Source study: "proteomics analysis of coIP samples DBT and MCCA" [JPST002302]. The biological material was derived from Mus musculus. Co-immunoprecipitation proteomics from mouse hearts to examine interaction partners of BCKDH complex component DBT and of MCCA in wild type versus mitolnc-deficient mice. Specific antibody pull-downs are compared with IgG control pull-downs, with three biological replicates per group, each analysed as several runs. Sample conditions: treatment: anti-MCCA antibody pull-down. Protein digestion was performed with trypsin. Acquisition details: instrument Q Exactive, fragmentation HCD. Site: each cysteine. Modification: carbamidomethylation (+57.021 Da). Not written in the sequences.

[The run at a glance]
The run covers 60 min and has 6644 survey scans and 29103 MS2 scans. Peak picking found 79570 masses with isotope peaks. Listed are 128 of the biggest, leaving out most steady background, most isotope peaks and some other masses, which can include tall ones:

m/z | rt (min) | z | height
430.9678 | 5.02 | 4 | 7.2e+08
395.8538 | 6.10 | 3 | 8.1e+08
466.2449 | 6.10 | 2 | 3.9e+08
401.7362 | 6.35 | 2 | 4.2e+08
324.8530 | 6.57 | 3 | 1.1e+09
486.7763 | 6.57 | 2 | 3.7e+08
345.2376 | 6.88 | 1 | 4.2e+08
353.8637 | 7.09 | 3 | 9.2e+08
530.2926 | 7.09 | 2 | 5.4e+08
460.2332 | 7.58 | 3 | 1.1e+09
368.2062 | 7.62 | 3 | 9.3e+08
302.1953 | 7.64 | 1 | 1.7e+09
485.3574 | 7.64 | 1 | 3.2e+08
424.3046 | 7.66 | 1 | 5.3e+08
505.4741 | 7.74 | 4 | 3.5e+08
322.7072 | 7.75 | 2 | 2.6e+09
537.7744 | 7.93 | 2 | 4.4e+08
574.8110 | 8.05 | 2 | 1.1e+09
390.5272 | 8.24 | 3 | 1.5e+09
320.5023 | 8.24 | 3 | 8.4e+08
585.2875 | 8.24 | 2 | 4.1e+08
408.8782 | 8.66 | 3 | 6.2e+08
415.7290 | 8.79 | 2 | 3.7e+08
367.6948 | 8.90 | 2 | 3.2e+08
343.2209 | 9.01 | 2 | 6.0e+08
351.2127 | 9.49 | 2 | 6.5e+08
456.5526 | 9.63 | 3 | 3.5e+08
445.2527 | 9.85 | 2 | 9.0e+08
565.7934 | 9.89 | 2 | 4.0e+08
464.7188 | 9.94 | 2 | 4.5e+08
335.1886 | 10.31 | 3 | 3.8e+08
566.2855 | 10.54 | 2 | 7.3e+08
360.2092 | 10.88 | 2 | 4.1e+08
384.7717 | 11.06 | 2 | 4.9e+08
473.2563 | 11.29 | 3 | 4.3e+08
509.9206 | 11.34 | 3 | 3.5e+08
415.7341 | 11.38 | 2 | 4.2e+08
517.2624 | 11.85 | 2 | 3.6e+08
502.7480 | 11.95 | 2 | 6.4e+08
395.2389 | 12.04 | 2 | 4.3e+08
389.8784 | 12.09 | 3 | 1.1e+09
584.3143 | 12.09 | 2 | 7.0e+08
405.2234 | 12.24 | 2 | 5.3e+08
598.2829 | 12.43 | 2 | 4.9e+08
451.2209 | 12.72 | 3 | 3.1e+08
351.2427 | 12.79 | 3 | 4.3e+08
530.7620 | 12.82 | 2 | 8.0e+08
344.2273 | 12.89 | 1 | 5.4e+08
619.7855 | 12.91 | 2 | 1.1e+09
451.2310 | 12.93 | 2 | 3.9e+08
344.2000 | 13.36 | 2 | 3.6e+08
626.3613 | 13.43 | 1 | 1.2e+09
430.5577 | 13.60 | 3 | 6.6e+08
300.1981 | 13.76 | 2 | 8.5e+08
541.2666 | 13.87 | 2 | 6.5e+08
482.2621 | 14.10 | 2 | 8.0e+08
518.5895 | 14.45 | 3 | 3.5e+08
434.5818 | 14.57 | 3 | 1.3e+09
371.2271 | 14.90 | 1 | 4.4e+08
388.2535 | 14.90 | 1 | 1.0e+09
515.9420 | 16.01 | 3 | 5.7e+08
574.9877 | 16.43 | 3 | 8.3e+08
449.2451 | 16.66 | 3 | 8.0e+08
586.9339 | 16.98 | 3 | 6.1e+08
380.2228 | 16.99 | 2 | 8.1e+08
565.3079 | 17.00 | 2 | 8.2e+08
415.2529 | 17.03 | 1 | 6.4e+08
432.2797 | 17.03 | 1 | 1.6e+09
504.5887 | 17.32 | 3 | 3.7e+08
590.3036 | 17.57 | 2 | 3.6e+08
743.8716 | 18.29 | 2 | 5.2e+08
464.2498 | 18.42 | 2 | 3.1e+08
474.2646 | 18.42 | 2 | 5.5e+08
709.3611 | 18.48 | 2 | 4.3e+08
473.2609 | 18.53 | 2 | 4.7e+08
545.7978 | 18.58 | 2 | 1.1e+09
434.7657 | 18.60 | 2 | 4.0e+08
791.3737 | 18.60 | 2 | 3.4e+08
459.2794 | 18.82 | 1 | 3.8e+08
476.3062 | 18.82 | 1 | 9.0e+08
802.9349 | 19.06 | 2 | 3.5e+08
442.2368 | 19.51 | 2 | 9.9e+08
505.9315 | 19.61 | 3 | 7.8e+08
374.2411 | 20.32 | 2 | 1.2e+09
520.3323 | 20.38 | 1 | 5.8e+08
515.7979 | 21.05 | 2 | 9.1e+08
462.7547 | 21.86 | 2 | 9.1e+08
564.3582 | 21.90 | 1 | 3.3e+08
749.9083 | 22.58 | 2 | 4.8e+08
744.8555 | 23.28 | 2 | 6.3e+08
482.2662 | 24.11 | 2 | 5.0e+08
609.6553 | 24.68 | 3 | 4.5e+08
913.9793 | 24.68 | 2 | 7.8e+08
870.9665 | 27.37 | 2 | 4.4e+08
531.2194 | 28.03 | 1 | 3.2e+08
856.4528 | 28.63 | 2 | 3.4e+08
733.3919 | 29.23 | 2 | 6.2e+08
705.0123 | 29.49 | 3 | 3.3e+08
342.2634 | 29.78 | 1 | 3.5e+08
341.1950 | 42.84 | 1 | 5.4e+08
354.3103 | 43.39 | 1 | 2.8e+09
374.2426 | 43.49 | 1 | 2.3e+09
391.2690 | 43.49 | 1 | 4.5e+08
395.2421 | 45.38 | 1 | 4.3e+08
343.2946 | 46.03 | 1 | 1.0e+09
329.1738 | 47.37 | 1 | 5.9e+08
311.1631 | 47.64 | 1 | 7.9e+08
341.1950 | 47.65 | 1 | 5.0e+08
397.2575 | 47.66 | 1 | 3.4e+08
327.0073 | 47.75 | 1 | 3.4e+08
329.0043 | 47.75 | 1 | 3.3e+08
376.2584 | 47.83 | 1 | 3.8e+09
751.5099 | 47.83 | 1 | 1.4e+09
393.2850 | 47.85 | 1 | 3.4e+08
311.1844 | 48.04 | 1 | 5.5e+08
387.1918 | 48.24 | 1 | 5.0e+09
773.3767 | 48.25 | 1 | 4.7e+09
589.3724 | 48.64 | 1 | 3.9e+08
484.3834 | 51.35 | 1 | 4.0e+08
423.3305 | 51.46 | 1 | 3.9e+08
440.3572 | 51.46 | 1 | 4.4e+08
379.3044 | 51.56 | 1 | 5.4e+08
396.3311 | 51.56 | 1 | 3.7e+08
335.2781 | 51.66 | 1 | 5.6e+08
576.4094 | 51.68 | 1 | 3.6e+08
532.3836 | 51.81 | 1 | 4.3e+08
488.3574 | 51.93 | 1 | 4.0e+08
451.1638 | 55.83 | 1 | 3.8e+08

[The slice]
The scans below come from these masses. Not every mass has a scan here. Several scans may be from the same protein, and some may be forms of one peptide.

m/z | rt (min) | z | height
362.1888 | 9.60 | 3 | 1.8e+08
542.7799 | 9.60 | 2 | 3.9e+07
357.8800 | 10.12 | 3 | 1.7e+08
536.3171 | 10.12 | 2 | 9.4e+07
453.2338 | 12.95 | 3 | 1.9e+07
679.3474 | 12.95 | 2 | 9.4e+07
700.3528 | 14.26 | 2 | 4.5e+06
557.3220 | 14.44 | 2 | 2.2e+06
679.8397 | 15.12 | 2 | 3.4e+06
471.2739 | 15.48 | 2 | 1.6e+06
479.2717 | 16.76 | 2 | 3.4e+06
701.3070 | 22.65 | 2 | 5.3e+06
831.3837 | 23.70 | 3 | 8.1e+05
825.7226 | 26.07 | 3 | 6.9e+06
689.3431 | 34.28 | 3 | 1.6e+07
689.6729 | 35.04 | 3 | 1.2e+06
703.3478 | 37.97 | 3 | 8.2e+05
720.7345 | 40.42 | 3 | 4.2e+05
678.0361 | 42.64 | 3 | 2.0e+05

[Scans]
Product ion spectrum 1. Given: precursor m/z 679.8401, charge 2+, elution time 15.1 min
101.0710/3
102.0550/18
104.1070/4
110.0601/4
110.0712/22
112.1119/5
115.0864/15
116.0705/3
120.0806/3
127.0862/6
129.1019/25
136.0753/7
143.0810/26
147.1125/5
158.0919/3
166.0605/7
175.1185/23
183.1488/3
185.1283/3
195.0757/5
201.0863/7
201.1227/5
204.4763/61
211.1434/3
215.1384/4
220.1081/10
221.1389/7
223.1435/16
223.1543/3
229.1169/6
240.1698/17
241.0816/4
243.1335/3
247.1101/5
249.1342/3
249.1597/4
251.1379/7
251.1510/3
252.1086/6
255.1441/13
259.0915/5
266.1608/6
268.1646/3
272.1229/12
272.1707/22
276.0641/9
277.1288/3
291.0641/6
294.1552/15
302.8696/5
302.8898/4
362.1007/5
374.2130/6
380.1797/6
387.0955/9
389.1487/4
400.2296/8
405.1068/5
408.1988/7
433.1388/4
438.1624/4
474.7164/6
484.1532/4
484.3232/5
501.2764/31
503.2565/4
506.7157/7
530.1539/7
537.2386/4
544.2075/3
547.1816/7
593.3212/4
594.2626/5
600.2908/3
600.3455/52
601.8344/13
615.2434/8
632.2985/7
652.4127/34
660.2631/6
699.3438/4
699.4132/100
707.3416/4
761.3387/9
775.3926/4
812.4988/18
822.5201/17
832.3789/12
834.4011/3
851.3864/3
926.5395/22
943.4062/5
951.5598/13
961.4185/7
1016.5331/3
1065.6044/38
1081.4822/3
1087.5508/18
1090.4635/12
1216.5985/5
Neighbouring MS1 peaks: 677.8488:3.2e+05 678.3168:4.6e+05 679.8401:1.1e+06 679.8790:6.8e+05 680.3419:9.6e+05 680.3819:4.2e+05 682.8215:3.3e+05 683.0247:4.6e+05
Suggested sequence: AAECN(deam)IVVTQPR
Estimated confidence: 95%
Protein: ATP-dependent RNA helicase A (Dhx9, O70133)
Fragment assignments: 175.12 y1 +R, 272.17 y2 +P, 400.23 y3 +Q, 501.28 y4 +T, 600.35 y5 +V, 699.41 y6 +V, 812.50 y7 +I, 1087.55 y9 +CN(deam), 1216.60 y10 +E, 143.08 b2 +AA, 272.12 b3 +E, 547.18 b5 +CN(deam), 660.26 b6 +I, 158.09 y1-NH3, 255.14 y2-NH3, 600.29 y10-NH3²⁺, 530.15 b5-NH3, 115.09 a2, 387.10 internal-ECN(deam)-H2O, 389.15 internal-CN(deam)I, 405.11 internal-ECN(deam), 101.07 immonium Q, 102.06 immonium E

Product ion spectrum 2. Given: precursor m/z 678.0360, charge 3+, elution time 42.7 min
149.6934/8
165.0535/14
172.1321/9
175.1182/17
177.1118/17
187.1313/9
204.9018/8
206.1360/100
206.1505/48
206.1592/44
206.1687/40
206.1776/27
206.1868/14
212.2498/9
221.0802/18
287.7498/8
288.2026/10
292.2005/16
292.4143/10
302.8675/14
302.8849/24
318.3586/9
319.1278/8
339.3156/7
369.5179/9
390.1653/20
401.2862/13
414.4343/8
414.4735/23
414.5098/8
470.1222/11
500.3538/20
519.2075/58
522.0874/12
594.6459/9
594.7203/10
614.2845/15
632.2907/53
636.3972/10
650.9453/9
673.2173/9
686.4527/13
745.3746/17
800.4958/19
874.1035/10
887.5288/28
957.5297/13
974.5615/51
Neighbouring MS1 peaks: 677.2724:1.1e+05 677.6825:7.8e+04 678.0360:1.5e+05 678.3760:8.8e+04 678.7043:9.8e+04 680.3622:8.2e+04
Suggested sequence: (ac)-FEAEILEAISSNSVVIIR
Estimated confidence: 90%
Protein: ATP-dependent RNA helicase A (Dhx9, O70133)
Fragment assignments: 175.12 y1 +R, 288.20 y2 +I, 401.29 y3 +I, 500.35 y4 +V, 686.45 y6 +SV, 800.50 y7 +N, 887.53 y8 +S, 974.56 y9 +S, 319.13 b2 +(ac)-FE, 390.17 b3 +A, 519.21 b4 +E, 632.29 b5 +I, 745.37 b6 +L, 957.53 y9-NH3, 614.28 b5-H2O

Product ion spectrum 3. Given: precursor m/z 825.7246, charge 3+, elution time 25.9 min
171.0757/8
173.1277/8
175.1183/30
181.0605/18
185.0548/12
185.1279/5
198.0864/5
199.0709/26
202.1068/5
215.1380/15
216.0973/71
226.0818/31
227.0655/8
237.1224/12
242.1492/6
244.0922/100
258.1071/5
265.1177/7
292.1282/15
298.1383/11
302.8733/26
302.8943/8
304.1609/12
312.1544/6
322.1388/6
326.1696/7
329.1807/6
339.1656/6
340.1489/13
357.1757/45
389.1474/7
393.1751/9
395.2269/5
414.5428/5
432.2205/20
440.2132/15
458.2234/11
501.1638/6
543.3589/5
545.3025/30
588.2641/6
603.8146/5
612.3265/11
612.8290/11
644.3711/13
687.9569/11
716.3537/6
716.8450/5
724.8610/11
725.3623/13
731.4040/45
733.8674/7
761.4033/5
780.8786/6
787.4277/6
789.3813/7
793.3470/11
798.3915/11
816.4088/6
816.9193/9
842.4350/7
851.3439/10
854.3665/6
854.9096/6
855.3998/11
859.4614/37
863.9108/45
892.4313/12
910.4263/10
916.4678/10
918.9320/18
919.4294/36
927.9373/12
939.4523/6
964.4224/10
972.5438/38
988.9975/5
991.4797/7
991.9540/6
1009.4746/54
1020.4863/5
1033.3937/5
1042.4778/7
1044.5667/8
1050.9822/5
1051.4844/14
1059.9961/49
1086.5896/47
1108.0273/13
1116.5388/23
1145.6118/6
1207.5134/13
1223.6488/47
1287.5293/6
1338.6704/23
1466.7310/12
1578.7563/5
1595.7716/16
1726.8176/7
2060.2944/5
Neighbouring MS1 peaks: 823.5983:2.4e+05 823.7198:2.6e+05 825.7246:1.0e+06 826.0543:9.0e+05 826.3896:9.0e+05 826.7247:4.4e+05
Suggested sequence: NELTYQMEQDHNLQSVLQER
Estimated confidence: 99%
Protein: ATP-dependent RNA helicase A (Dhx9, O70133)
Fragment assignments: 175.12 y1 +R, 304.16 y2 +E, 432.22 y3 +Q, 545.30 y4 +L, 644.37 y5 +V, 731.40 y6 +S, 859.46 y7 +Q, 972.54 y8 +L, 1086.59 y9 +N, 1223.65 y10 +H, 612.33 y10²⁺, 1338.67 y11 +D, 1466.73 y12 +Q, 733.87 y12²⁺, 1595.77 y13 +E, 798.39 y13²⁺, 1726.82 y14 +M, 863.91 y14²⁺, 927.94 y15²⁺ +Q, 1009.47 y16²⁺ +Y, 1060.00 y17²⁺ +T, 1116.54 y18²⁺ +L, 244.09 b2 +NE, 357.18 b3 +L, 458.22 b4 +T, 842.44 y7-NH3, 603.81 y10-NH3²⁺, 724.86 y12-H2O²⁺, 725.36 y12-NH3²⁺, 1578.76 y13-NH3, 789.38 y13-H2O²⁺, 854.91 y14-H2O²⁺, 855.40 y14-NH3²⁺, 918.93 y15-H2O²⁺, 919.43 y15-NH3²⁺, 1050.98 y17-H2O²⁺, 1051.48 y17-NH3²⁺, 1108.03 y18-NH3²⁺, 226.08 b2-H2O, 227.07 b2-NH3, 339.17 b3-H2O, 340.15 b3-NH3, 440.21 b4-H2O, 216.10 a2, 329.18 a3, 215.14 internal-LT, 237.12 internal-TY-CO, 242.15 internal-LQ, 258.11 internal-EQ, 265.12 internal-TY, 292.13 internal-YQ, 389.15 internal-QME, 393.18 internal-TYQ, 612.83 y10²⁺ isotope

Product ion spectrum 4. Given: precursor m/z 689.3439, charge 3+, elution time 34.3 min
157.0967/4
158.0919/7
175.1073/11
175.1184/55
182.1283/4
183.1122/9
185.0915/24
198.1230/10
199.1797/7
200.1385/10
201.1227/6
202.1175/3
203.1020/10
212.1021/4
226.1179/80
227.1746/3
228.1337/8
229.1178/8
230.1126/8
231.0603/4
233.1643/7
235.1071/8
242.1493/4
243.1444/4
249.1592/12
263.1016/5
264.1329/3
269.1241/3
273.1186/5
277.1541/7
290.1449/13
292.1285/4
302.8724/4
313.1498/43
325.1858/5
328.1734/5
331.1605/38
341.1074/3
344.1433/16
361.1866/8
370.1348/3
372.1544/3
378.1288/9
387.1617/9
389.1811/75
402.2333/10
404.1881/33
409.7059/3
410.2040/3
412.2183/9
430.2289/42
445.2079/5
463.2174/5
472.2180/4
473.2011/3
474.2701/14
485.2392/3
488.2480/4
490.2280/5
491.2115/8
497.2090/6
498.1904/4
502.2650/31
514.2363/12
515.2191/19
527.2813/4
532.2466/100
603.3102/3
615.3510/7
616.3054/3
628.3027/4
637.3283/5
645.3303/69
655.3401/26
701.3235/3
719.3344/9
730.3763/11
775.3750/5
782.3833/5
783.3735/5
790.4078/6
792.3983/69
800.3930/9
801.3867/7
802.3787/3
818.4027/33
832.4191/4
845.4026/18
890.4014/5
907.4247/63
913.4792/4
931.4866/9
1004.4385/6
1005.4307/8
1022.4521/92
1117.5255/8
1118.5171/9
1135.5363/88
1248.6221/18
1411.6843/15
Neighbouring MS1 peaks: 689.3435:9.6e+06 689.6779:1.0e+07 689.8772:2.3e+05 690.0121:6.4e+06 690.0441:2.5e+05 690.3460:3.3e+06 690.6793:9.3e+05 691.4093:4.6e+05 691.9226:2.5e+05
Suggested sequence: TTQVPQYILDDFIQNDR
Estimated confidence: 99%
Protein: ATP-dependent RNA helicase A (Dhx9, O70133)
Fragment assignments: 175.12 y1 +R, 290.14 y2 +D, 404.19 y3 +N, 532.25 y4 +Q, 645.33 y5 +I, 792.40 y6 +F, 907.42 y7 +D, 1022.45 y8 +D, 1135.54 y9 +L, 1248.62 y10 +I, 1411.68 y11 +Y, 203.10 b2 +TT, 331.16 b3 +Q, 430.23 b4 +V, 527.28 b5 +P, 655.34 b6 +Q, 818.40 b7 +Y, 931.49 b8 +I, 158.09 y1-NH3, 273.12 y2-NH3, 387.16 y3-NH3, 514.24 y4-H2O, 515.22 y4-NH3, 628.30 y5-NH3, 775.38 y6-NH3, 890.40 y7-NH3, 445.21 y7-H2O²⁺, 1004.44 y8-H2O, 1005.43 y8-NH3, 1117.53 y9-H2O, 1118.52 y9-NH3, 616.31 y10-NH3²⁺, 185.09 b2-H2O, 313.15 b3-H2O, 412.22 b4-H2O, 637.33 b6-H2O, 800.39 b7-H2O, 913.48 b8-H2O, 175.11 a2, 402.23 a4, 790.41 a7, 198.12 internal-PQ-CO, 199.18 internal-IL-CO, 200.14 internal-QV-CO, 201.12 internal-LD-CO, 202.12 internal-TQ-CO, 212.10 internal-TQ-H2O, 226.12 internal-PQ, 227.17 internal-IL, 228.13 internal-QV, 229.12 internal-LD, 230.11 internal-TQ, 231.06 internal-DD, 235.11 internal-DF-CO, 242.15 internal-IQ, 249.16 internal-YI-CO, 263.10 internal-DF, 264.13 internal-QY-CO, 277.15 internal-YI, 292.13 internal-QY, 325.19 internal-QVP, 344.14 internal-LDD, 378.13 internal-DDF, 389.18 internal-PQY, 488.25 internal-VPQY, 491.21 internal-LDDF, 502.27 internal-PQYI, 615.35 internal-PQYIL, 730.38 internal-PQYILD

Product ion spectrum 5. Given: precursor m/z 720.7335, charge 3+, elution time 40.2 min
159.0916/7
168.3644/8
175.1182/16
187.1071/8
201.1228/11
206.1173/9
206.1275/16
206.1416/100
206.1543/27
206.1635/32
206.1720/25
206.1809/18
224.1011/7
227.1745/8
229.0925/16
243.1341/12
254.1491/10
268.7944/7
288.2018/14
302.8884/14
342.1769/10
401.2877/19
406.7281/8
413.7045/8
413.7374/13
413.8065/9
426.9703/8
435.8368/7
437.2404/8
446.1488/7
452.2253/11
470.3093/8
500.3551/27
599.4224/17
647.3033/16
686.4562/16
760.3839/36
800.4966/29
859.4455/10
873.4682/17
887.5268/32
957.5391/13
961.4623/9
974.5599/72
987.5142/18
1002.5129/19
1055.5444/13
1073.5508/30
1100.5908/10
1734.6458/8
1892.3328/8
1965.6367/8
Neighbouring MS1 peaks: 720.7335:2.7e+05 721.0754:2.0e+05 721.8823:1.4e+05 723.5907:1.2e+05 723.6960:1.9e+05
Compared with scan 2, this peptide measures about 128.09 Da heavier. Recurring here: that scan's y1, y2, y3, y4, y6, y7, y8 and y9. Shifted by that mass: scan 2's b4 to 647.30 (b5 here), b5 to 760.38 (b6 here), b6 to 873.47 (b7 here).
Suggested sequence: (ac)-KFEAEILEAISSNSVVIIR
Estimated confidence: 80%
Protein: ATP-dependent RNA helicase A (Dhx9, O70133), if the peptide is right
Fragment assignments: 175.12 y1 +R, 288.20 y2 +I, 401.29 y3 +I, 500.36 y4 +V, 599.42 y5 +V, 686.46 y6 +S, 800.50 y7 +N, 887.53 y8 +S, 974.56 y9 +S, 647.30 b5, 760.38 b6 +I, 873.47 b7 +L, 437.24 b7²⁺, 1002.51 b8 +E, 1073.55 b9 +A, 957.54 y9-NH3, 1055.54 b9-H2O, 187.11 internal-SV, 201.12 internal-IS, 227.17 internal-IL, 243.13 internal-EI

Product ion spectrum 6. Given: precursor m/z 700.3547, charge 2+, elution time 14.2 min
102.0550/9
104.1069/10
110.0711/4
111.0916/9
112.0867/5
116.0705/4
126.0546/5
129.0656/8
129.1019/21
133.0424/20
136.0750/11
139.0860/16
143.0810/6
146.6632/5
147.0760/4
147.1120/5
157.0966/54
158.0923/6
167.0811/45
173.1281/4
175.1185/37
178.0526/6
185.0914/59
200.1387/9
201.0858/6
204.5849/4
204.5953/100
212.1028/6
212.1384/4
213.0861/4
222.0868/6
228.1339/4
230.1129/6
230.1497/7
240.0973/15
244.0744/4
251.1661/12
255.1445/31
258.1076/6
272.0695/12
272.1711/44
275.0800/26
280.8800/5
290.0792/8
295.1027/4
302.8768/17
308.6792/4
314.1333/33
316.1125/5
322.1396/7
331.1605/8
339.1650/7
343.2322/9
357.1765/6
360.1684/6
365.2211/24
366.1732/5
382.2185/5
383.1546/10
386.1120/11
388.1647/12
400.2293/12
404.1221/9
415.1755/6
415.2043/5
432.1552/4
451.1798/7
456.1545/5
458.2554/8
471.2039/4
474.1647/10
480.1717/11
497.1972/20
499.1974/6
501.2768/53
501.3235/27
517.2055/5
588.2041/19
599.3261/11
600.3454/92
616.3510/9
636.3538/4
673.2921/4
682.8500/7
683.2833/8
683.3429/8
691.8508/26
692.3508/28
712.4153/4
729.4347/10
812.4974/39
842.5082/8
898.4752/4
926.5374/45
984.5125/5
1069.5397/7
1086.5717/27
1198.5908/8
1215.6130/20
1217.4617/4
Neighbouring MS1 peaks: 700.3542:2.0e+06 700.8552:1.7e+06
Against scan 1, this peptide measures about 41.03 Da heavier. The peaks in common include that scan's y1, y2, y3, y4, y5 and y7. Moved by the same mass: scan 1's b5 to 588.20.
Suggested sequence: (ac)-AAECNIVVTQPR
Estimated confidence: 85%
Protein: ATP-dependent RNA helicase A (Dhx9, O70133)
Fragment assignments: 175.12 y1 +R, 272.17 y2 +P, 400.23 y3 +Q, 501.28 y4 +T, 600.35 y5 +V, 812.50 y7 +IV, 926.54 y8 +N, 1086.57 y9 +C, 1215.61 y10 +E, 185.09 b2 +(ac)-AA, 314.13 b3 +E, 474.16 b4 +C, 588.20 b5 +N, 158.09 y1-NH3, 255.14 y2-NH3, 382.22 y3-H2O, 1069.54 y9-NH3, 1198.59 y10-NH3, 167.08 b2-H2O, 456.15 b4-H2O, 683.28 b6-H2O, 157.10 a2, 200.14 internal-NI-CO, 201.09 internal-AE, 212.10 internal-TQ-H2O, 228.13 internal-NI, 230.11 internal-TQ, 272.07 internal-EC-H2O, 275.08 internal-CN, 290.08 internal-EC, 386.11 internal-ECN-H2O, 388.16 internal-CNI, 404.12 internal-ECN, 517.21 internal-ECNI, 102.06 immonium E, 112.09 immonium R-NH3, 133.04 immonium C(cam)

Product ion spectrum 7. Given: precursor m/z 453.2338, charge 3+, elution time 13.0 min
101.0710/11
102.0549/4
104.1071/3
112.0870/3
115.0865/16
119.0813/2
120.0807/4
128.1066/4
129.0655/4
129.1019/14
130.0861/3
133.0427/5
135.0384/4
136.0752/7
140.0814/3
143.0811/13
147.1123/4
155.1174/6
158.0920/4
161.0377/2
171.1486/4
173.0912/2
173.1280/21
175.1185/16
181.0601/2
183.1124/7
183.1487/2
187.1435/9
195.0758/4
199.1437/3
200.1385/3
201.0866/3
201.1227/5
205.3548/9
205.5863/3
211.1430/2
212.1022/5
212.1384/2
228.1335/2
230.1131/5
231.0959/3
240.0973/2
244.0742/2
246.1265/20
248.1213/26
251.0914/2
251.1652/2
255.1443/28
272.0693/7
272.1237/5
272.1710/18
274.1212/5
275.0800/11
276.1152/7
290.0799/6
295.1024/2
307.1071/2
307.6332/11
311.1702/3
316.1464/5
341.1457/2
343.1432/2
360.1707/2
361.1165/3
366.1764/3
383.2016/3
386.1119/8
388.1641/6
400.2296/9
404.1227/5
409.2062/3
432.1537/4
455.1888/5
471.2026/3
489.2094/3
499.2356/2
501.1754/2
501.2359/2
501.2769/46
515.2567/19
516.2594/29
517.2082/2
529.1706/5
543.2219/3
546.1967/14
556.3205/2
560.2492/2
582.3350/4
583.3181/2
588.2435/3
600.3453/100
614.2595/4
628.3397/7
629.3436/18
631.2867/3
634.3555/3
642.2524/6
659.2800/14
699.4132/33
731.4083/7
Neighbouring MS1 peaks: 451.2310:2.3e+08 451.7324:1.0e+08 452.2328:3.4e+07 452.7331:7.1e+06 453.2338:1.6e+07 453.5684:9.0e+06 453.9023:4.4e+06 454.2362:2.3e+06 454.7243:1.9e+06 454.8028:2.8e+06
Relative to scan 1, this peptide measures about 0.99 Da lighter. Shared peaks include scan 1's b2, b3, y1, y2, y3, y4, y5 and y6. Shifted by that mass: scan 1's b5 to 546.20, b6 to 659.28.
Suggested sequence: AAECNIVVTQPR
Estimated confidence: 99%
Protein: ATP-dependent RNA helicase A (Dhx9, O70133)
Fragment assignments: 175.12 y1 +R, 272.17 y2 +P, 400.23 y3 +Q, 501.28 y4 +T, 600.35 y5 +V, 699.41 y6 +V, 143.08 b2 +AA, 272.12 b3 +E, 432.15 b4 +C, 546.20 b5 +N, 659.28 b6 +I, 158.09 y1-NH3, 255.14 y2-NH3, 383.20 y3-NH3, 582.34 y5-H2O, 583.32 y5-NH3, 529.17 b5-NH3, 642.25 b6-NH3, 115.09 a2, 631.29 a6, 171.15 internal-VV-CO, 173.09 internal-AE-CO, 173.13 internal-VT-CO, 183.11 internal-VT-H2O, 199.14 internal-VV, 200.14 internal-NI-CO, 201.09 internal-AE, 201.12 internal-VT, 212.10 internal-TQ-H2O, 228.13 internal-NI, 230.11 internal-TQ, 272.07 internal-EC-H2O, 275.08 internal-CN, 290.08 internal-EC, 361.12 internal-AEC, 386.11 internal-ECN-H2O, 388.16 internal-CNI, 404.12 internal-ECN, 517.21 internal-ECNI, 101.07 immonium Q, 102.05 immonium E, 112.09 immonium R-NH3, 133.04 immonium C(cam)

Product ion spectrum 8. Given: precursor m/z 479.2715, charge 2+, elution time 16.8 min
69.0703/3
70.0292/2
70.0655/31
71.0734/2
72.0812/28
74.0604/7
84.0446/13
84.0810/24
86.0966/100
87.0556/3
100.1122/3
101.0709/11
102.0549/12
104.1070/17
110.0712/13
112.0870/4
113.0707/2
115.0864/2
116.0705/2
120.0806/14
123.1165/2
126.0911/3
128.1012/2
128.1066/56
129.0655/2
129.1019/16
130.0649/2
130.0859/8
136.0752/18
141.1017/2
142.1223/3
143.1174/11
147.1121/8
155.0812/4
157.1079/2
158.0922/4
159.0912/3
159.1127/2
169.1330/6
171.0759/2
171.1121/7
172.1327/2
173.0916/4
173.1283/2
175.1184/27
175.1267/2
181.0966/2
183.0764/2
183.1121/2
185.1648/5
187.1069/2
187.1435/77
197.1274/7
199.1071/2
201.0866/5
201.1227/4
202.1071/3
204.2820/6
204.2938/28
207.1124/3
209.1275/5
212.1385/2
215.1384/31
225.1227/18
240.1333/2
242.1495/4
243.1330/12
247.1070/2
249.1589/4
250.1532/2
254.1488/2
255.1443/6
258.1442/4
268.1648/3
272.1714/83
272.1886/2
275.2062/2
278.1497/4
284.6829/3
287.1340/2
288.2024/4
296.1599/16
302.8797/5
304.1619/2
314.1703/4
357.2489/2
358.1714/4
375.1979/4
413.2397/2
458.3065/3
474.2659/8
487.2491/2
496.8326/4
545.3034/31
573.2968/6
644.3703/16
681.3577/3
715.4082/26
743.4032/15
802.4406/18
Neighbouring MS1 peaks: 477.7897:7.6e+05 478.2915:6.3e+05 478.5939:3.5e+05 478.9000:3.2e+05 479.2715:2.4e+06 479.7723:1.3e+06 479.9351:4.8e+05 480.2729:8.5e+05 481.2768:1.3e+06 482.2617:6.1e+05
Suggested sequence: (ac)-ISAVAVAER
Estimated confidence: 85%
Protein: ATP-dependent RNA helicase A (Dhx9, O70133)
Fragment assignments: 175.12 y1 +R, 304.16 y2 +E, 375.20 y3 +A, 474.27 y4 +V, 545.30 y5 +A, 644.37 y6 +V, 715.41 y7 +A, 802.44 y8 +S, 243.13 b2 +(ac)-IS, 314.17 b3 +A, 413.24 b4 +V, 157.11 y1-H2O, 158.09 y1-NH3, 287.13 y2-NH3, 358.17 y3-NH3, 225.12 b2-H2O, 296.16 b3-H2O, 128.11 a1, 215.14 a2, 143.12 internal-AV-CO, 171.11 internal-AV, 173.09 internal-AE-CO, 183.08 internal-AE-H2O, 201.09 internal-AE, 240.13 internal-SAV-H2O, 242.15 internal-AVA, 258.14 internal-SAV, 72.08 immonium V, 84.04 immonium E-H2O, 86.10 immonium L/I, 102.05 immonium E, 112.09 immonium R-NH3

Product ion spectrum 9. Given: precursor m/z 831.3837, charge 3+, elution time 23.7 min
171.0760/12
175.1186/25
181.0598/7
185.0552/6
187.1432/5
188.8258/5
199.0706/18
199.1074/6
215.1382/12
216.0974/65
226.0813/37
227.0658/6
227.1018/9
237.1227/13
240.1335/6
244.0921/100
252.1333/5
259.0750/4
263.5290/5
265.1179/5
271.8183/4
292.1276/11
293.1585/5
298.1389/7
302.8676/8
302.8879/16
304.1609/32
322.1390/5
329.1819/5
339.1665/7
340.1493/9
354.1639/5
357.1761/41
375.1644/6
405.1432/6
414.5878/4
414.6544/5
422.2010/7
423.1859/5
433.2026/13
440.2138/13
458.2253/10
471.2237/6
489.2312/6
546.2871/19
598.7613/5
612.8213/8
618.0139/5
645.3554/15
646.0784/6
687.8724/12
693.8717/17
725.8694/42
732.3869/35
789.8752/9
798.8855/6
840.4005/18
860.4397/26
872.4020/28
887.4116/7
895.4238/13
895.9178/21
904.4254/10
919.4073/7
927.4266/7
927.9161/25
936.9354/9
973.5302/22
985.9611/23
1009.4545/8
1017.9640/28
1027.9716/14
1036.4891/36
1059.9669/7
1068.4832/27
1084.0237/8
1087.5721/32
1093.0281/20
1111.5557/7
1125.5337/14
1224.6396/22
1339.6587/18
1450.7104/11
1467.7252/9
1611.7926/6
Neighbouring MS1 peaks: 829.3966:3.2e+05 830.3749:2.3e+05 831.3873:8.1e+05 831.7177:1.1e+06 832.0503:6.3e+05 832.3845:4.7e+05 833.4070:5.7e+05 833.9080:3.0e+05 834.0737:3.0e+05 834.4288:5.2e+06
Relative to scan 3, the neutral mass is about 16.98 Da heavier. Shared peaks include scan 3's b2, b3, b4, y1 and y2. Moved by the same mass, divided by the ion's charge: that scan's y14²⁺ to 872.40, y16²⁺ to 1017.96, y17²⁺ to 1068.48.
Suggested sequence: NELTYQM(ox)EQDHNLQSVLQ(deam)ER
Estimated confidence: 99%
Protein: ATP-dependent RNA helicase A (Dhx9, O70133)
Fragment assignments: 175.12 y1 +R, 304.16 y2 +E, 433.20 y3 +Q(deam), 546.29 y4 +L, 645.36 y5 +V, 732.39 y6 +S, 860.44 y7 +Q, 973.53 y8 +L, 1087.57 y9 +N, 1224.64 y10 +H, 612.82 y10²⁺, 1339.66 y11 +D, 1467.73 y12 +Q, 798.89 y13²⁺ +E, 872.40 y14²⁺ +M(ox), 1017.96 y16²⁺ +YQ, 1068.48 y17²⁺ +T, 244.09 b2 +NE, 357.18 b3 +L, 458.23 b4 +T, 789.88 y13-H2O²⁺, 840.40 y14-CH4SO²⁺, 927.43 y15-H2O²⁺, 927.92 y15-NH3²⁺, 985.96 y16-CH4SO²⁺, 1009.45 y16-NH3²⁺, 1036.49 y17-CH4SO²⁺, 1059.97 y17-NH3²⁺, 226.08 b2-H2O, 227.07 b2-NH3, 339.17 b3-H2O, 340.15 b3-NH3, 440.21 b4-H2O, 216.10 a2, 329.18 a3, 187.14 internal-LT-CO, 215.14 internal-LT, 237.12 internal-TY-CO, 265.12 internal-TY, 292.13 internal-YQ, 405.14 internal-QM(ox)E

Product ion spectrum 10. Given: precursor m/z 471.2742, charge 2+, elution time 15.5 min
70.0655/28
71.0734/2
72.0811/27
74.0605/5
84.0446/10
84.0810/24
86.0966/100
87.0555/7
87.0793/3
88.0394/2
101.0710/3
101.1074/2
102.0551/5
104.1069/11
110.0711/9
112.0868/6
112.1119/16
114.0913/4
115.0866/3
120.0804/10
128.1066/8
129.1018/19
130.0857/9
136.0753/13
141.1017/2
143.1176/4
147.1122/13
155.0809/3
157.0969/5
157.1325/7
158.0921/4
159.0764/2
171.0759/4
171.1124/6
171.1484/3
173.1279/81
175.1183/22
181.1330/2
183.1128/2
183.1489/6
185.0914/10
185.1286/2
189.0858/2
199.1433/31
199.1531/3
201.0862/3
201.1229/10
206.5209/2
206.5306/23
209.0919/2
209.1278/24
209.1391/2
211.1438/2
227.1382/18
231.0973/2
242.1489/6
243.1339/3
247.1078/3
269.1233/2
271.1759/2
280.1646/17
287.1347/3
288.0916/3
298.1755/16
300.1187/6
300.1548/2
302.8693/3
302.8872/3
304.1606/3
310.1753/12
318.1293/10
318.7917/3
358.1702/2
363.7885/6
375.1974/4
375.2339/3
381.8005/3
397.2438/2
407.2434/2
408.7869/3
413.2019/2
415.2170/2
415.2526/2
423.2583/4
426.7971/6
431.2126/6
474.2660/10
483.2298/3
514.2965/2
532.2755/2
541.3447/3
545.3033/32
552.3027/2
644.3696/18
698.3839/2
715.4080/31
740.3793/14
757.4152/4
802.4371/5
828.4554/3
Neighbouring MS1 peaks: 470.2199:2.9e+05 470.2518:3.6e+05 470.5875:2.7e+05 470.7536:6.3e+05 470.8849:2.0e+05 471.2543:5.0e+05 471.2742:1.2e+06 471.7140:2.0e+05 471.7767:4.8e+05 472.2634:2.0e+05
Relative to scan 8, the neutral mass is about 15.99 Da lighter. Shared peaks include that scan's y1, y2, y3, y4, y5, y6, y7 and y8. Shifted by that mass: that scan's b2 to 227.14, b3 to 298.18, b4 to 397.24.
Suggested sequence: (+26)-ISAVAVAER
Estimated confidence: 85%
Protein: ATP-dependent RNA helicase A (Dhx9, O70133)
Fragment assignments: 175.12 y1 +R, 304.16 y2 +E, 375.20 y3 +A, 474.27 y4 +V, 545.30 y5 +A, 644.37 y6 +V, 715.41 y7 +A, 802.44 y8 +S, 227.14 b2 +(+26)-IS, 298.18 b3 +A, 397.24 b4 +V, 158.09 y1-NH3, 287.13 y2-NH3, 358.17 y3-NH3, 698.38 y7-NH3, 209.13 b2-H2O, 280.16 b3-H2O, 112.11 a1, 199.14 a2, 143.12 internal-AV-CO, 159.08 internal-SA, 171.11 internal-AV, 201.09 internal-AE, 242.15 internal-AVA, 300.15 internal-VAE, 72.08 immonium V, 84.04 immonium E-H2O, 86.10 immonium L/I, 102.06 immonium E, 112.09 immonium R-NH3

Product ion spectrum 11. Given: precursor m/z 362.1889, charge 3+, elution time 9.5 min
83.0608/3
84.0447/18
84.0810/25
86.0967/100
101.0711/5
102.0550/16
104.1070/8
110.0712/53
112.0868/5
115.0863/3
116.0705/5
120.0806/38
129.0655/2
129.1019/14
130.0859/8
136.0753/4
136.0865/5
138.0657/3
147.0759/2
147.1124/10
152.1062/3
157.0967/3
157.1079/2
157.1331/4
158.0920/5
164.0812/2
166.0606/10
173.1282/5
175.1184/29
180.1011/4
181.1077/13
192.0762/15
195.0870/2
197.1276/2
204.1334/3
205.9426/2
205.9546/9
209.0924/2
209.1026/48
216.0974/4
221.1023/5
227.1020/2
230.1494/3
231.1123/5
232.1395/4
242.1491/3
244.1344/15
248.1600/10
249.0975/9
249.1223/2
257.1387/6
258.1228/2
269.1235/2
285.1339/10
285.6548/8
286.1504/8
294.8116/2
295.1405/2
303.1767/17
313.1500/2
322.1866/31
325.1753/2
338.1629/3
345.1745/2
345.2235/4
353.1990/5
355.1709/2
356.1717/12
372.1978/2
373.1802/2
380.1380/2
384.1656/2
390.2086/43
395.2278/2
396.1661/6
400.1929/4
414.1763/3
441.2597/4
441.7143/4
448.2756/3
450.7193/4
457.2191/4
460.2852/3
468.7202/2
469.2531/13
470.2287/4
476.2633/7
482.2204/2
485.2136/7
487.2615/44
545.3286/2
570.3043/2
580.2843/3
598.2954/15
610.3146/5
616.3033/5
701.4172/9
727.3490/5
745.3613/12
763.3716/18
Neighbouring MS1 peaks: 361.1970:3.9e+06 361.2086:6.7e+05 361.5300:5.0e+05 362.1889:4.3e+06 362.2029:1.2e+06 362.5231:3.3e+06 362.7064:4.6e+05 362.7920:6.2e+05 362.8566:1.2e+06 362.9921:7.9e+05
Suggested sequence: LAHFEPSQR
Estimated confidence: 99%
Protein: ATP-dependent RNA helicase A (Dhx9, O70133)
Fragment assignments: 175.12 y1 +R, 303.18 y2 +Q, 390.21 y3 +S, 487.26 y4 +P, 244.13 y4²⁺, 616.30 y5 +E, 763.37 y6 +F, 450.72 y7²⁺ +H, 322.19 b3 +LAH, 469.25 b4 +F, 598.30 b5 +E, 157.11 y1-H2O, 158.09 y1-NH3, 286.15 y2-NH3, 372.20 y3-H2O, 373.18 y3-NH3, 745.36 y6-H2O, 441.71 y7-H2O²⁺, 580.28 b5-H2O, 157.13 a2, 441.26 a4, 570.30 a5, 181.11 internal-AH-CO, 209.09 internal-EP-H2O, 209.10 internal-AH, 216.10 internal-SQ, 227.10 internal-EP, 257.14 internal-HF-CO, 285.13 internal-HF, 295.14 internal-PSQ-H2O, 313.15 internal-PSQ, 356.17 internal-AHF, 396.17 internal-HFE-H2O, 414.18 internal-HFE, 485.21 internal-AHFE, 84.04 immonium E-H2O, 86.10 immonium L/I, 101.07 immonium Q, 102.06 immonium E, 110.07 immonium H, 112.09 immonium R-NH3, 120.08 immonium F

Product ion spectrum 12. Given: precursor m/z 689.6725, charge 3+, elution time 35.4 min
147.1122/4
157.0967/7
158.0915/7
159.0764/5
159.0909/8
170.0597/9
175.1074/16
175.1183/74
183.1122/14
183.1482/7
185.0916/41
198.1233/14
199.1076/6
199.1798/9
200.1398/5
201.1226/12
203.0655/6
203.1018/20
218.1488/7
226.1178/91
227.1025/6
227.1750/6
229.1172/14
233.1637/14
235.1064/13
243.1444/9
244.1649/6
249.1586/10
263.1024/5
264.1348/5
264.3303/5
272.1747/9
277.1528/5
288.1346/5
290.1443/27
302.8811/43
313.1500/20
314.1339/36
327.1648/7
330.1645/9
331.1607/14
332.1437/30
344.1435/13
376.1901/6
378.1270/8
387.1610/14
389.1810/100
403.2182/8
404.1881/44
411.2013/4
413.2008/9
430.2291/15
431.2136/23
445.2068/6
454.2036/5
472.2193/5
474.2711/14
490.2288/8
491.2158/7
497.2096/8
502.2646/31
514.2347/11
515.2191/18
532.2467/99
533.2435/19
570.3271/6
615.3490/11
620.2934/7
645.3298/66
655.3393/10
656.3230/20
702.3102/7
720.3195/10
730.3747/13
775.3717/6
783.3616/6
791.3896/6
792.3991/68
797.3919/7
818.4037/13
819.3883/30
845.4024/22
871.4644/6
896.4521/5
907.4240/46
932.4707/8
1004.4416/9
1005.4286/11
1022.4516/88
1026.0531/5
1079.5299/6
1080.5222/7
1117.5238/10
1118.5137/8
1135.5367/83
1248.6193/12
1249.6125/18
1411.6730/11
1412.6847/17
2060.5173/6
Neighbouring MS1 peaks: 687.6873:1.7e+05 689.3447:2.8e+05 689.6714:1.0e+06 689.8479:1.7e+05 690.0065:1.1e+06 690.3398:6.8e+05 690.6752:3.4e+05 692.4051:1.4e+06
Relative to scan 4, the neutral mass is about 0.99 Da heavier. Shared peaks include that scan's y4, y5, y6, y7, y8, y9, y10 and y11. Shifted by that mass: that scan's b6 to 656.32, b7 to 819.39, b8 to 932.47.
Suggested sequence: TTQVPQ(deam)YILDDFIQNDR
Estimated confidence: 55%
Runners-up: TTQ(deam)VPQYILDDFIQNDR (30%)
Protein: ATP-dependent RNA helicase A (Dhx9, O70133)
Fragment assignments under the best match: 175.12 y1 +R, 290.14 y2 +D, 404.19 y3 +N, 532.25 y4 +Q, 645.33 y5 +I, 792.40 y6 +F, 907.42 y7 +D, 1022.45 y8 +D, 1135.54 y9 +L, 1248.62 y10 +I, 1411.67 y11 +Y, 203.10 b2 +TT, 331.16 b3 +Q, 430.23 b4 +V, 656.32 b6 +PQ(deam), 819.39 b7 +Y, 932.47 b8 +I, 158.09 y1-NH3, 387.16 y3-NH3, 514.23 y4-H2O, 515.22 y4-NH3, 775.37 y6-NH3, 445.21 y7-H2O²⁺, 1004.44 y8-H2O, 1005.43 y8-NH3, 1117.52 y9-H2O, 1118.51 y9-NH3, 185.09 b2-H2O, 313.15 b3-H2O, 314.13 b3-NH3, 413.20 b4-NH3, 175.11 a2, 791.39 a7, 199.11 internal-PQ(deam)-CO, 199.18 internal-IL-CO, 201.12 internal-LD-CO, 227.10 internal-PQ(deam), 227.18 internal-IL, 229.12 internal-LD, 235.11 internal-DF-CO, 249.16 internal-YI-CO, 263.10 internal-DF, 277.15 internal-YI, 344.14 internal-LDD, 378.13 internal-DDF, 491.22 internal-LDDF, 1249.61 y10 isotope, 1412.68 y11 isotope

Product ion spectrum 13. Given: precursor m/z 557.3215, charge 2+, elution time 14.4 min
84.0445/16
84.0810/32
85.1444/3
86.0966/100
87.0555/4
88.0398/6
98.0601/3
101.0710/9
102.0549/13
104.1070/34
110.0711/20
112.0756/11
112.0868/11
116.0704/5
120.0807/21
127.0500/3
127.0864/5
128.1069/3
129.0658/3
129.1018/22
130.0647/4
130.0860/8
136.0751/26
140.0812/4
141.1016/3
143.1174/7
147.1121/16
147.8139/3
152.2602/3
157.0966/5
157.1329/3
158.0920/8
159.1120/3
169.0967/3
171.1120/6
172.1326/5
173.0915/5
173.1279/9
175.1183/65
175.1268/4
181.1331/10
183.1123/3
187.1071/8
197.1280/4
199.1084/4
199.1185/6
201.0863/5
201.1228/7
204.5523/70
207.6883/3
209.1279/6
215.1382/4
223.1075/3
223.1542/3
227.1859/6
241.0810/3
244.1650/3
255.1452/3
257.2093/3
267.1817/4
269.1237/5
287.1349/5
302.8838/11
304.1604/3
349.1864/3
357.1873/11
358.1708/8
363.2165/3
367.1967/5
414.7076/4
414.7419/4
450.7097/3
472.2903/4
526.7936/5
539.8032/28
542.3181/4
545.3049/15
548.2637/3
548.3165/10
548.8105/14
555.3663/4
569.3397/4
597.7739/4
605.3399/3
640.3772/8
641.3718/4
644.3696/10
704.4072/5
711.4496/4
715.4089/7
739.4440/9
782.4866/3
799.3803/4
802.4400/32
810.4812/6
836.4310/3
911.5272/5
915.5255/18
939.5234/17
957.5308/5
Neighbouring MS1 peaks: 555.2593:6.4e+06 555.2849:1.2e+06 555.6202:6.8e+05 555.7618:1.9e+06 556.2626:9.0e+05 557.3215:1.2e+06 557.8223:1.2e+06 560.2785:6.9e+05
Against scan 8, the neutral mass is about 156.10 Da heavier. The peaks in common include scan 8's y1, y2, y5, y6, y7 and y8. Moved by the same mass: scan 8's b4 to 569.34 (b5 here).
Suggested sequence: (ac)-RISAVAVAER
Estimated confidence: 85%
Protein: ATP-dependent RNA helicase A (Dhx9, O70133)
Fragment assignments: 175.12 y1 +R, 304.16 y2 +E, 545.30 y5 +AVA, 644.37 y6 +V, 715.41 y7 +A, 802.44 y8 +S, 915.53 y9 +I, 199.12 b1 +(ac)-R, 569.34 b5, 640.38 b6 +A, 739.44 b7 +V, 810.48 b8 +A, 939.52 b9 +E, 158.09 y1-NH3, 287.13 y2-NH3, 357.19 y3-H2O, 358.17 y3-NH3, 711.45 a7, 782.49 a8, 911.53 a9, 548.32 parent-H2O²⁺, 548.81 parent-NH3²⁺, 84.04 immonium E-H2O, 86.10 immonium L/I, 102.05 immonium E, 112.09 immonium R-NH3

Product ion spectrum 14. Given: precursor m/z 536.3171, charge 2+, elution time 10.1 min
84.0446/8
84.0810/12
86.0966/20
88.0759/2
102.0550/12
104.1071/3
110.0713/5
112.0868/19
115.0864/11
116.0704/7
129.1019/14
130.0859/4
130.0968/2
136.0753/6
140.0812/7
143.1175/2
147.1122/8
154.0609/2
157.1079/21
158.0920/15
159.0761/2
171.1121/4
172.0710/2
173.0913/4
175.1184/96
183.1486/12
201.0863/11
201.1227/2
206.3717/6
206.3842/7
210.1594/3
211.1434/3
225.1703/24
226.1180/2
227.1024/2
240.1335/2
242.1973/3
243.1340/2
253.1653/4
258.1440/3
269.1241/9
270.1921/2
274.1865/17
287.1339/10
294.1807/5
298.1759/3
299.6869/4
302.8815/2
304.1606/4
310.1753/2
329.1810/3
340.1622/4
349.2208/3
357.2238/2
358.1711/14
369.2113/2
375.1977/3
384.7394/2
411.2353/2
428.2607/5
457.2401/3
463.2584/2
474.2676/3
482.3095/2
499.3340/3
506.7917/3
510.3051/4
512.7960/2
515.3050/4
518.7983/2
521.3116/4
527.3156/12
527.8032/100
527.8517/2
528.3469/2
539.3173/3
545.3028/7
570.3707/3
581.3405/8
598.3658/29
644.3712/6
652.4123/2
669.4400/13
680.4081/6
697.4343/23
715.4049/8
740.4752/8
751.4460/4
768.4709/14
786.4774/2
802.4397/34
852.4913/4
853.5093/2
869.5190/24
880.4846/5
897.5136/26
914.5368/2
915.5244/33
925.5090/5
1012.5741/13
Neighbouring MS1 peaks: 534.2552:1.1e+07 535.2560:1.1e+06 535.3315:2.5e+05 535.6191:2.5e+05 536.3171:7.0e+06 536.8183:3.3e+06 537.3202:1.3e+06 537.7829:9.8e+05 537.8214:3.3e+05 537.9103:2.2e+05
Compared with scan 13, this peptide measures about 42.01 Da lighter. The peaks in common include scan 13's y1, y2, y5, y6, y7, y8 and y9. Moved by the same mass: that scan's b6 to 598.37, b7 to 697.43, b8 to 768.47, b9 to 897.51.
Suggested sequence: RISAVAVAER
Estimated confidence: 99%
Protein: ATP-dependent RNA helicase A (Dhx9, O70133)
Fragment assignments: 175.12 y1 +R, 304.16 y2 +E, 375.20 y3 +A, 474.27 y4 +V, 545.30 y5 +A, 644.37 y6 +V, 715.40 y7 +A, 802.44 y8 +S, 915.52 y9 +I, 270.19 b2 +RI, 357.22 b3 +S, 428.26 b4 +A, 598.37 b6 +VA, 299.69 b6²⁺, 697.43 b7 +V, 349.22 b7²⁺, 768.47 b8 +A, 384.74 b8²⁺, 897.51 b9 +E, 157.11 y1-H2O, 158.09 y1-NH3, 287.13 y2-NH3, 358.17 y3-NH3, 457.24 y4-NH3, 253.17 b2-NH3, 411.24 b4-NH3, 510.31 b5-NH3, 581.34 b6-NH3, 680.41 b7-NH3, 751.45 b8-NH3, 880.48 b9-NH3, 242.20 a2, 570.37 a6, 669.44 a7, 740.48 a8, 869.52 a9, 527.32 parent-H2O²⁺, 527.80 parent-NH3²⁺, 143.12 internal-AV-CO, 159.08 internal-SA, 171.11 internal-AV, 173.09 internal-AE-CO, 201.09 internal-AE, 201.12 internal-IS, 240.13 internal-SAV-H2O, 258.14 internal-SAV, 329.18 internal-SAVA, 84.04 immonium E-H2O, 86.10 immonium L/I, 102.06 immonium E, 112.09 immonium R-NH3

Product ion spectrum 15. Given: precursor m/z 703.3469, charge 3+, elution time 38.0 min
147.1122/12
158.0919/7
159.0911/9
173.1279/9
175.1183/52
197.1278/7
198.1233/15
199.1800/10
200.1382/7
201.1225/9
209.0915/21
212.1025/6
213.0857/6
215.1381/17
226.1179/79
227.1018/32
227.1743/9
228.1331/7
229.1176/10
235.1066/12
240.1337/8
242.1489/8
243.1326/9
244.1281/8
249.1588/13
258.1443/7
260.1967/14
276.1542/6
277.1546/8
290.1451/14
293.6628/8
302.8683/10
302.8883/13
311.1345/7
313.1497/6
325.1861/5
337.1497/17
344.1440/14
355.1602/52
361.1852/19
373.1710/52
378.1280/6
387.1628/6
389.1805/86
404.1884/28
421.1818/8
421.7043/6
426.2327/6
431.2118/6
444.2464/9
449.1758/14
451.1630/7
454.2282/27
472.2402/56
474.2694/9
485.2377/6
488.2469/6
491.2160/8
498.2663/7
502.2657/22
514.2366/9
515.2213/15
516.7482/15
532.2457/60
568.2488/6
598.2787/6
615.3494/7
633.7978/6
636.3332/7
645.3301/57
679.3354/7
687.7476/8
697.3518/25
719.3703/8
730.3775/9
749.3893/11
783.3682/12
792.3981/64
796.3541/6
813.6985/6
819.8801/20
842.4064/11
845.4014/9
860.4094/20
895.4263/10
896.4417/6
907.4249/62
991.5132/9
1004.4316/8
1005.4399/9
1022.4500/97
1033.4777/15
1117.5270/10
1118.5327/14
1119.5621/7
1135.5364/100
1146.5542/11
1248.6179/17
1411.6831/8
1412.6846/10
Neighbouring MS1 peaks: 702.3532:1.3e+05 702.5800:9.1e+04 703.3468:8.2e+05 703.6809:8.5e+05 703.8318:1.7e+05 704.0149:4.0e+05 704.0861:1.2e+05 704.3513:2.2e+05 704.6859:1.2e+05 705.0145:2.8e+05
Compared with scan 4, the neutral mass is about 42.01 Da heavier. Shared peaks include that scan's y4, y5, y6, y7, y8, y9, y10 and y11. Moved by the same mass: scan 4's b3 to 373.17, b4 to 472.24, b6 to 697.35, b7 to 860.41.
Suggested sequence: (ac)-TTQVPQYILDDFIQNDR
Estimated confidence: 85%
Protein: ATP-dependent RNA helicase A (Dhx9, O70133)
Fragment assignments: 175.12 y1 +R, 290.15 y2 +D, 404.19 y3 +N, 532.25 y4 +Q, 645.33 y5 +I, 792.40 y6 +F, 907.42 y7 +D, 1022.45 y8 +D, 1135.54 y9 +L, 1248.62 y10 +I, 1411.68 y11 +Y, 373.17 b3 +(ac)-TTQ, 472.24 b4 +V, 697.35 b6 +PQ, 860.41 b7 +Y, 158.09 y1-NH3, 387.16 y3-NH3, 514.24 y4-H2O, 515.22 y4-NH3, 1004.43 y8-H2O, 1117.53 y9-H2O, 227.10 b2-H2O, 355.16 b3-H2O, 454.23 b4-H2O, 679.34 b6-H2O, 842.41 b7-H2O, 444.25 a4, 197.13 internal-VP, 198.12 internal-PQ-CO, 199.18 internal-IL-CO, 200.14 internal-QV-CO, 201.12 internal-LD-CO, 226.12 internal-PQ, 227.17 internal-IL, 228.13 internal-QV, 229.12 internal-LD, 242.15 internal-IQ, 249.16 internal-YI-CO, 277.15 internal-YI, 325.19 internal-QVP, 344.14 internal-LDD, 378.13 internal-DDF, 389.18 internal-PQY, 426.23 internal-TQVP, 488.25 internal-VPQY, 491.22 internal-LDDF, 502.27 internal-PQYI, 615.35 internal-PQYIL, 730.38 internal-PQYILD, 1005.44 y8-H2O isotope, 1118.53 y9-H2O isotope, 1412.68 y11 isotope

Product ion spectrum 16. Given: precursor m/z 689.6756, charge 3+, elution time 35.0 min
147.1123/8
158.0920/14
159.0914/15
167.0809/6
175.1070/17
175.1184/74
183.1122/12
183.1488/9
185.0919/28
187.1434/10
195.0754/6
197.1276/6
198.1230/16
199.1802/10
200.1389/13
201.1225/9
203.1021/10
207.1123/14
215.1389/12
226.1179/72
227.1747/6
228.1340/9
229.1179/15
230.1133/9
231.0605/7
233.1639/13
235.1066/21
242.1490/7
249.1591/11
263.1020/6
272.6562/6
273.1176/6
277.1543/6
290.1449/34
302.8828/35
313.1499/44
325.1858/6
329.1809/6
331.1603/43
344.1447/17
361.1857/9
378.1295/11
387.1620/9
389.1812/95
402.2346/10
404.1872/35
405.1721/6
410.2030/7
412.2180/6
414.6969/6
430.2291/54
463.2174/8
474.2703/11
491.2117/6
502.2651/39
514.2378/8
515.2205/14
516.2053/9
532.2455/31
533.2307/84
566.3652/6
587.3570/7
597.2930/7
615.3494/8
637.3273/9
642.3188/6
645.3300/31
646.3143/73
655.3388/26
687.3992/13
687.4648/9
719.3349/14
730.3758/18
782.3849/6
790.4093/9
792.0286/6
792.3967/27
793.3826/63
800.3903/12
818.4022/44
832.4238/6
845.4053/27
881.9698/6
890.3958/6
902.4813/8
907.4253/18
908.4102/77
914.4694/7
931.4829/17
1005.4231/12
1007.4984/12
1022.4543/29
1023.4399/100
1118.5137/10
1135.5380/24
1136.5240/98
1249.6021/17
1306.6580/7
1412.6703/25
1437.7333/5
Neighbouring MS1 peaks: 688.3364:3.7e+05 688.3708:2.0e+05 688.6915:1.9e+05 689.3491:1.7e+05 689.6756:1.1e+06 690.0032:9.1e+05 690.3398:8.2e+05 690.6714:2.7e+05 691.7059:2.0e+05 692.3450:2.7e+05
Compared with scan 4, the neutral mass is about 1.00 Da heavier. Shared peaks include that scan's b3, b4, b6, b7, b8, y1, y2 and y3. Moved by the same mass: scan 4's y4 to 533.23, y5 to 646.31, y6 to 793.38, y7 to 908.41, y8 to 1023.44.
Suggested sequence: TTQVPQYILDDFIQ(deam)NDR
Estimated confidence: 70%
Runners-up: TTQVPQYILDDFIQN(deam)DR (25%)
Protein: ATP-dependent RNA helicase A (Dhx9, O70133)
Fragment assignments under the best match: 175.12 y1 +R, 290.14 y2 +D, 404.19 y3 +N, 533.23 y4 +Q(deam), 646.31 y5 +I, 793.38 y6 +F, 908.41 y7 +D, 1023.44 y8 +D, 1136.52 y9 +L, 1249.60 y10 +I, 1412.67 y11 +Y, 203.10 b2 +TT, 331.16 b3 +Q, 430.23 b4 +V, 655.34 b6 +PQ, 818.40 b7 +Y, 931.48 b8 +I, 158.09 y1-NH3, 273.12 y2-NH3, 387.16 y3-NH3, 515.22 y4-H2O, 516.21 y4-NH3, 890.40 y7-H2O, 1005.42 y8-H2O, 1118.51 y9-H2O, 185.09 b2-H2O, 313.15 b3-H2O, 412.22 b4-H2O, 637.33 b6-H2O, 800.39 b7-H2O, 175.11 a2, 402.23 a4, 790.41 a7, 197.13 internal-VP, 198.12 internal-PQ-CO, 199.18 internal-IL-CO, 200.14 internal-QV-CO, 201.12 internal-LD-CO, 226.12 internal-PQ, 227.17 internal-IL, 228.13 internal-QV, 229.12 internal-LD, 230.11 internal-TQ, 231.06 internal-DD, 235.11 internal-DF-CO, 249.16 internal-YI-CO, 263.10 internal-DF, 277.15 internal-YI, 325.19 internal-QVP, 329.18 internal-TQV, 344.14 internal-LDD, 378.13 internal-DDF, 389.18 internal-PQY, 491.21 internal-LDDF, 502.27 internal-PQYI, 615.35 internal-PQYIL, 730.38 internal-PQYILD

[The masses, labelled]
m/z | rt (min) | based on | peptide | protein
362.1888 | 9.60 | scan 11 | LAHFEPSQR | Dhx9
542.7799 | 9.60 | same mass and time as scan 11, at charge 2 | LAHFEPSQR | Dhx9
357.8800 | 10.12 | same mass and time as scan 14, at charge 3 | RISAVAVAER | Dhx9
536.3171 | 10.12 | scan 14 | RISAVAVAER | Dhx9
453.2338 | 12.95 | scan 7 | AAECNIVVTQPR | Dhx9
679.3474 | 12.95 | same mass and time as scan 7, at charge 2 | AAECNIVVTQPR | Dhx9
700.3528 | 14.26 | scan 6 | (ac)-AAECNIVVTQPR | Dhx9
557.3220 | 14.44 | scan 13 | (ac)-RISAVAVAER | Dhx9
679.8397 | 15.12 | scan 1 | AAECN(deam)IVVTQPR | Dhx9
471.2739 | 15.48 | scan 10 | (+26)-ISAVAVAER | Dhx9
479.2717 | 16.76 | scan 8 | (ac)-ISAVAVAER | Dhx9
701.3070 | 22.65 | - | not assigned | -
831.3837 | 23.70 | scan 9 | NELTYQM(ox)EQDHNLQSVLQ(deam)ER | Dhx9
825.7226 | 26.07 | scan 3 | NELTYQMEQDHNLQSVLQER | Dhx9
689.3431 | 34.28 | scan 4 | TTQVPQYILDDFIQNDR | Dhx9
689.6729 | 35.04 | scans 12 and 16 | TTQVPQYILDDFIQ(deam)NDR (site uncertain) | Dhx9
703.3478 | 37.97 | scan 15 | (ac)-TTQVPQYILDDFIQNDR | Dhx9
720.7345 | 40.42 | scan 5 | (ac)-KFEAEILEAISSNSVVIIR (uncertain) | Dhx9, if the peptide is right
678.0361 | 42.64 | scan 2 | (ac)-FEAEILEAISSNSVVIIR | Dhx9

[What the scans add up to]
- Scans 1, 2, 3, 4, 6, 7, 8, 9, 10, 11, 12, 13, 14, 15 and 16: 7 peptides of ATP-dependent RNA helicase A (Dhx9, O70133). These scans cover residues 317-325, 368-387, 395-412 and 420-458 of its 1380 residues. Scan 5 may belong here too.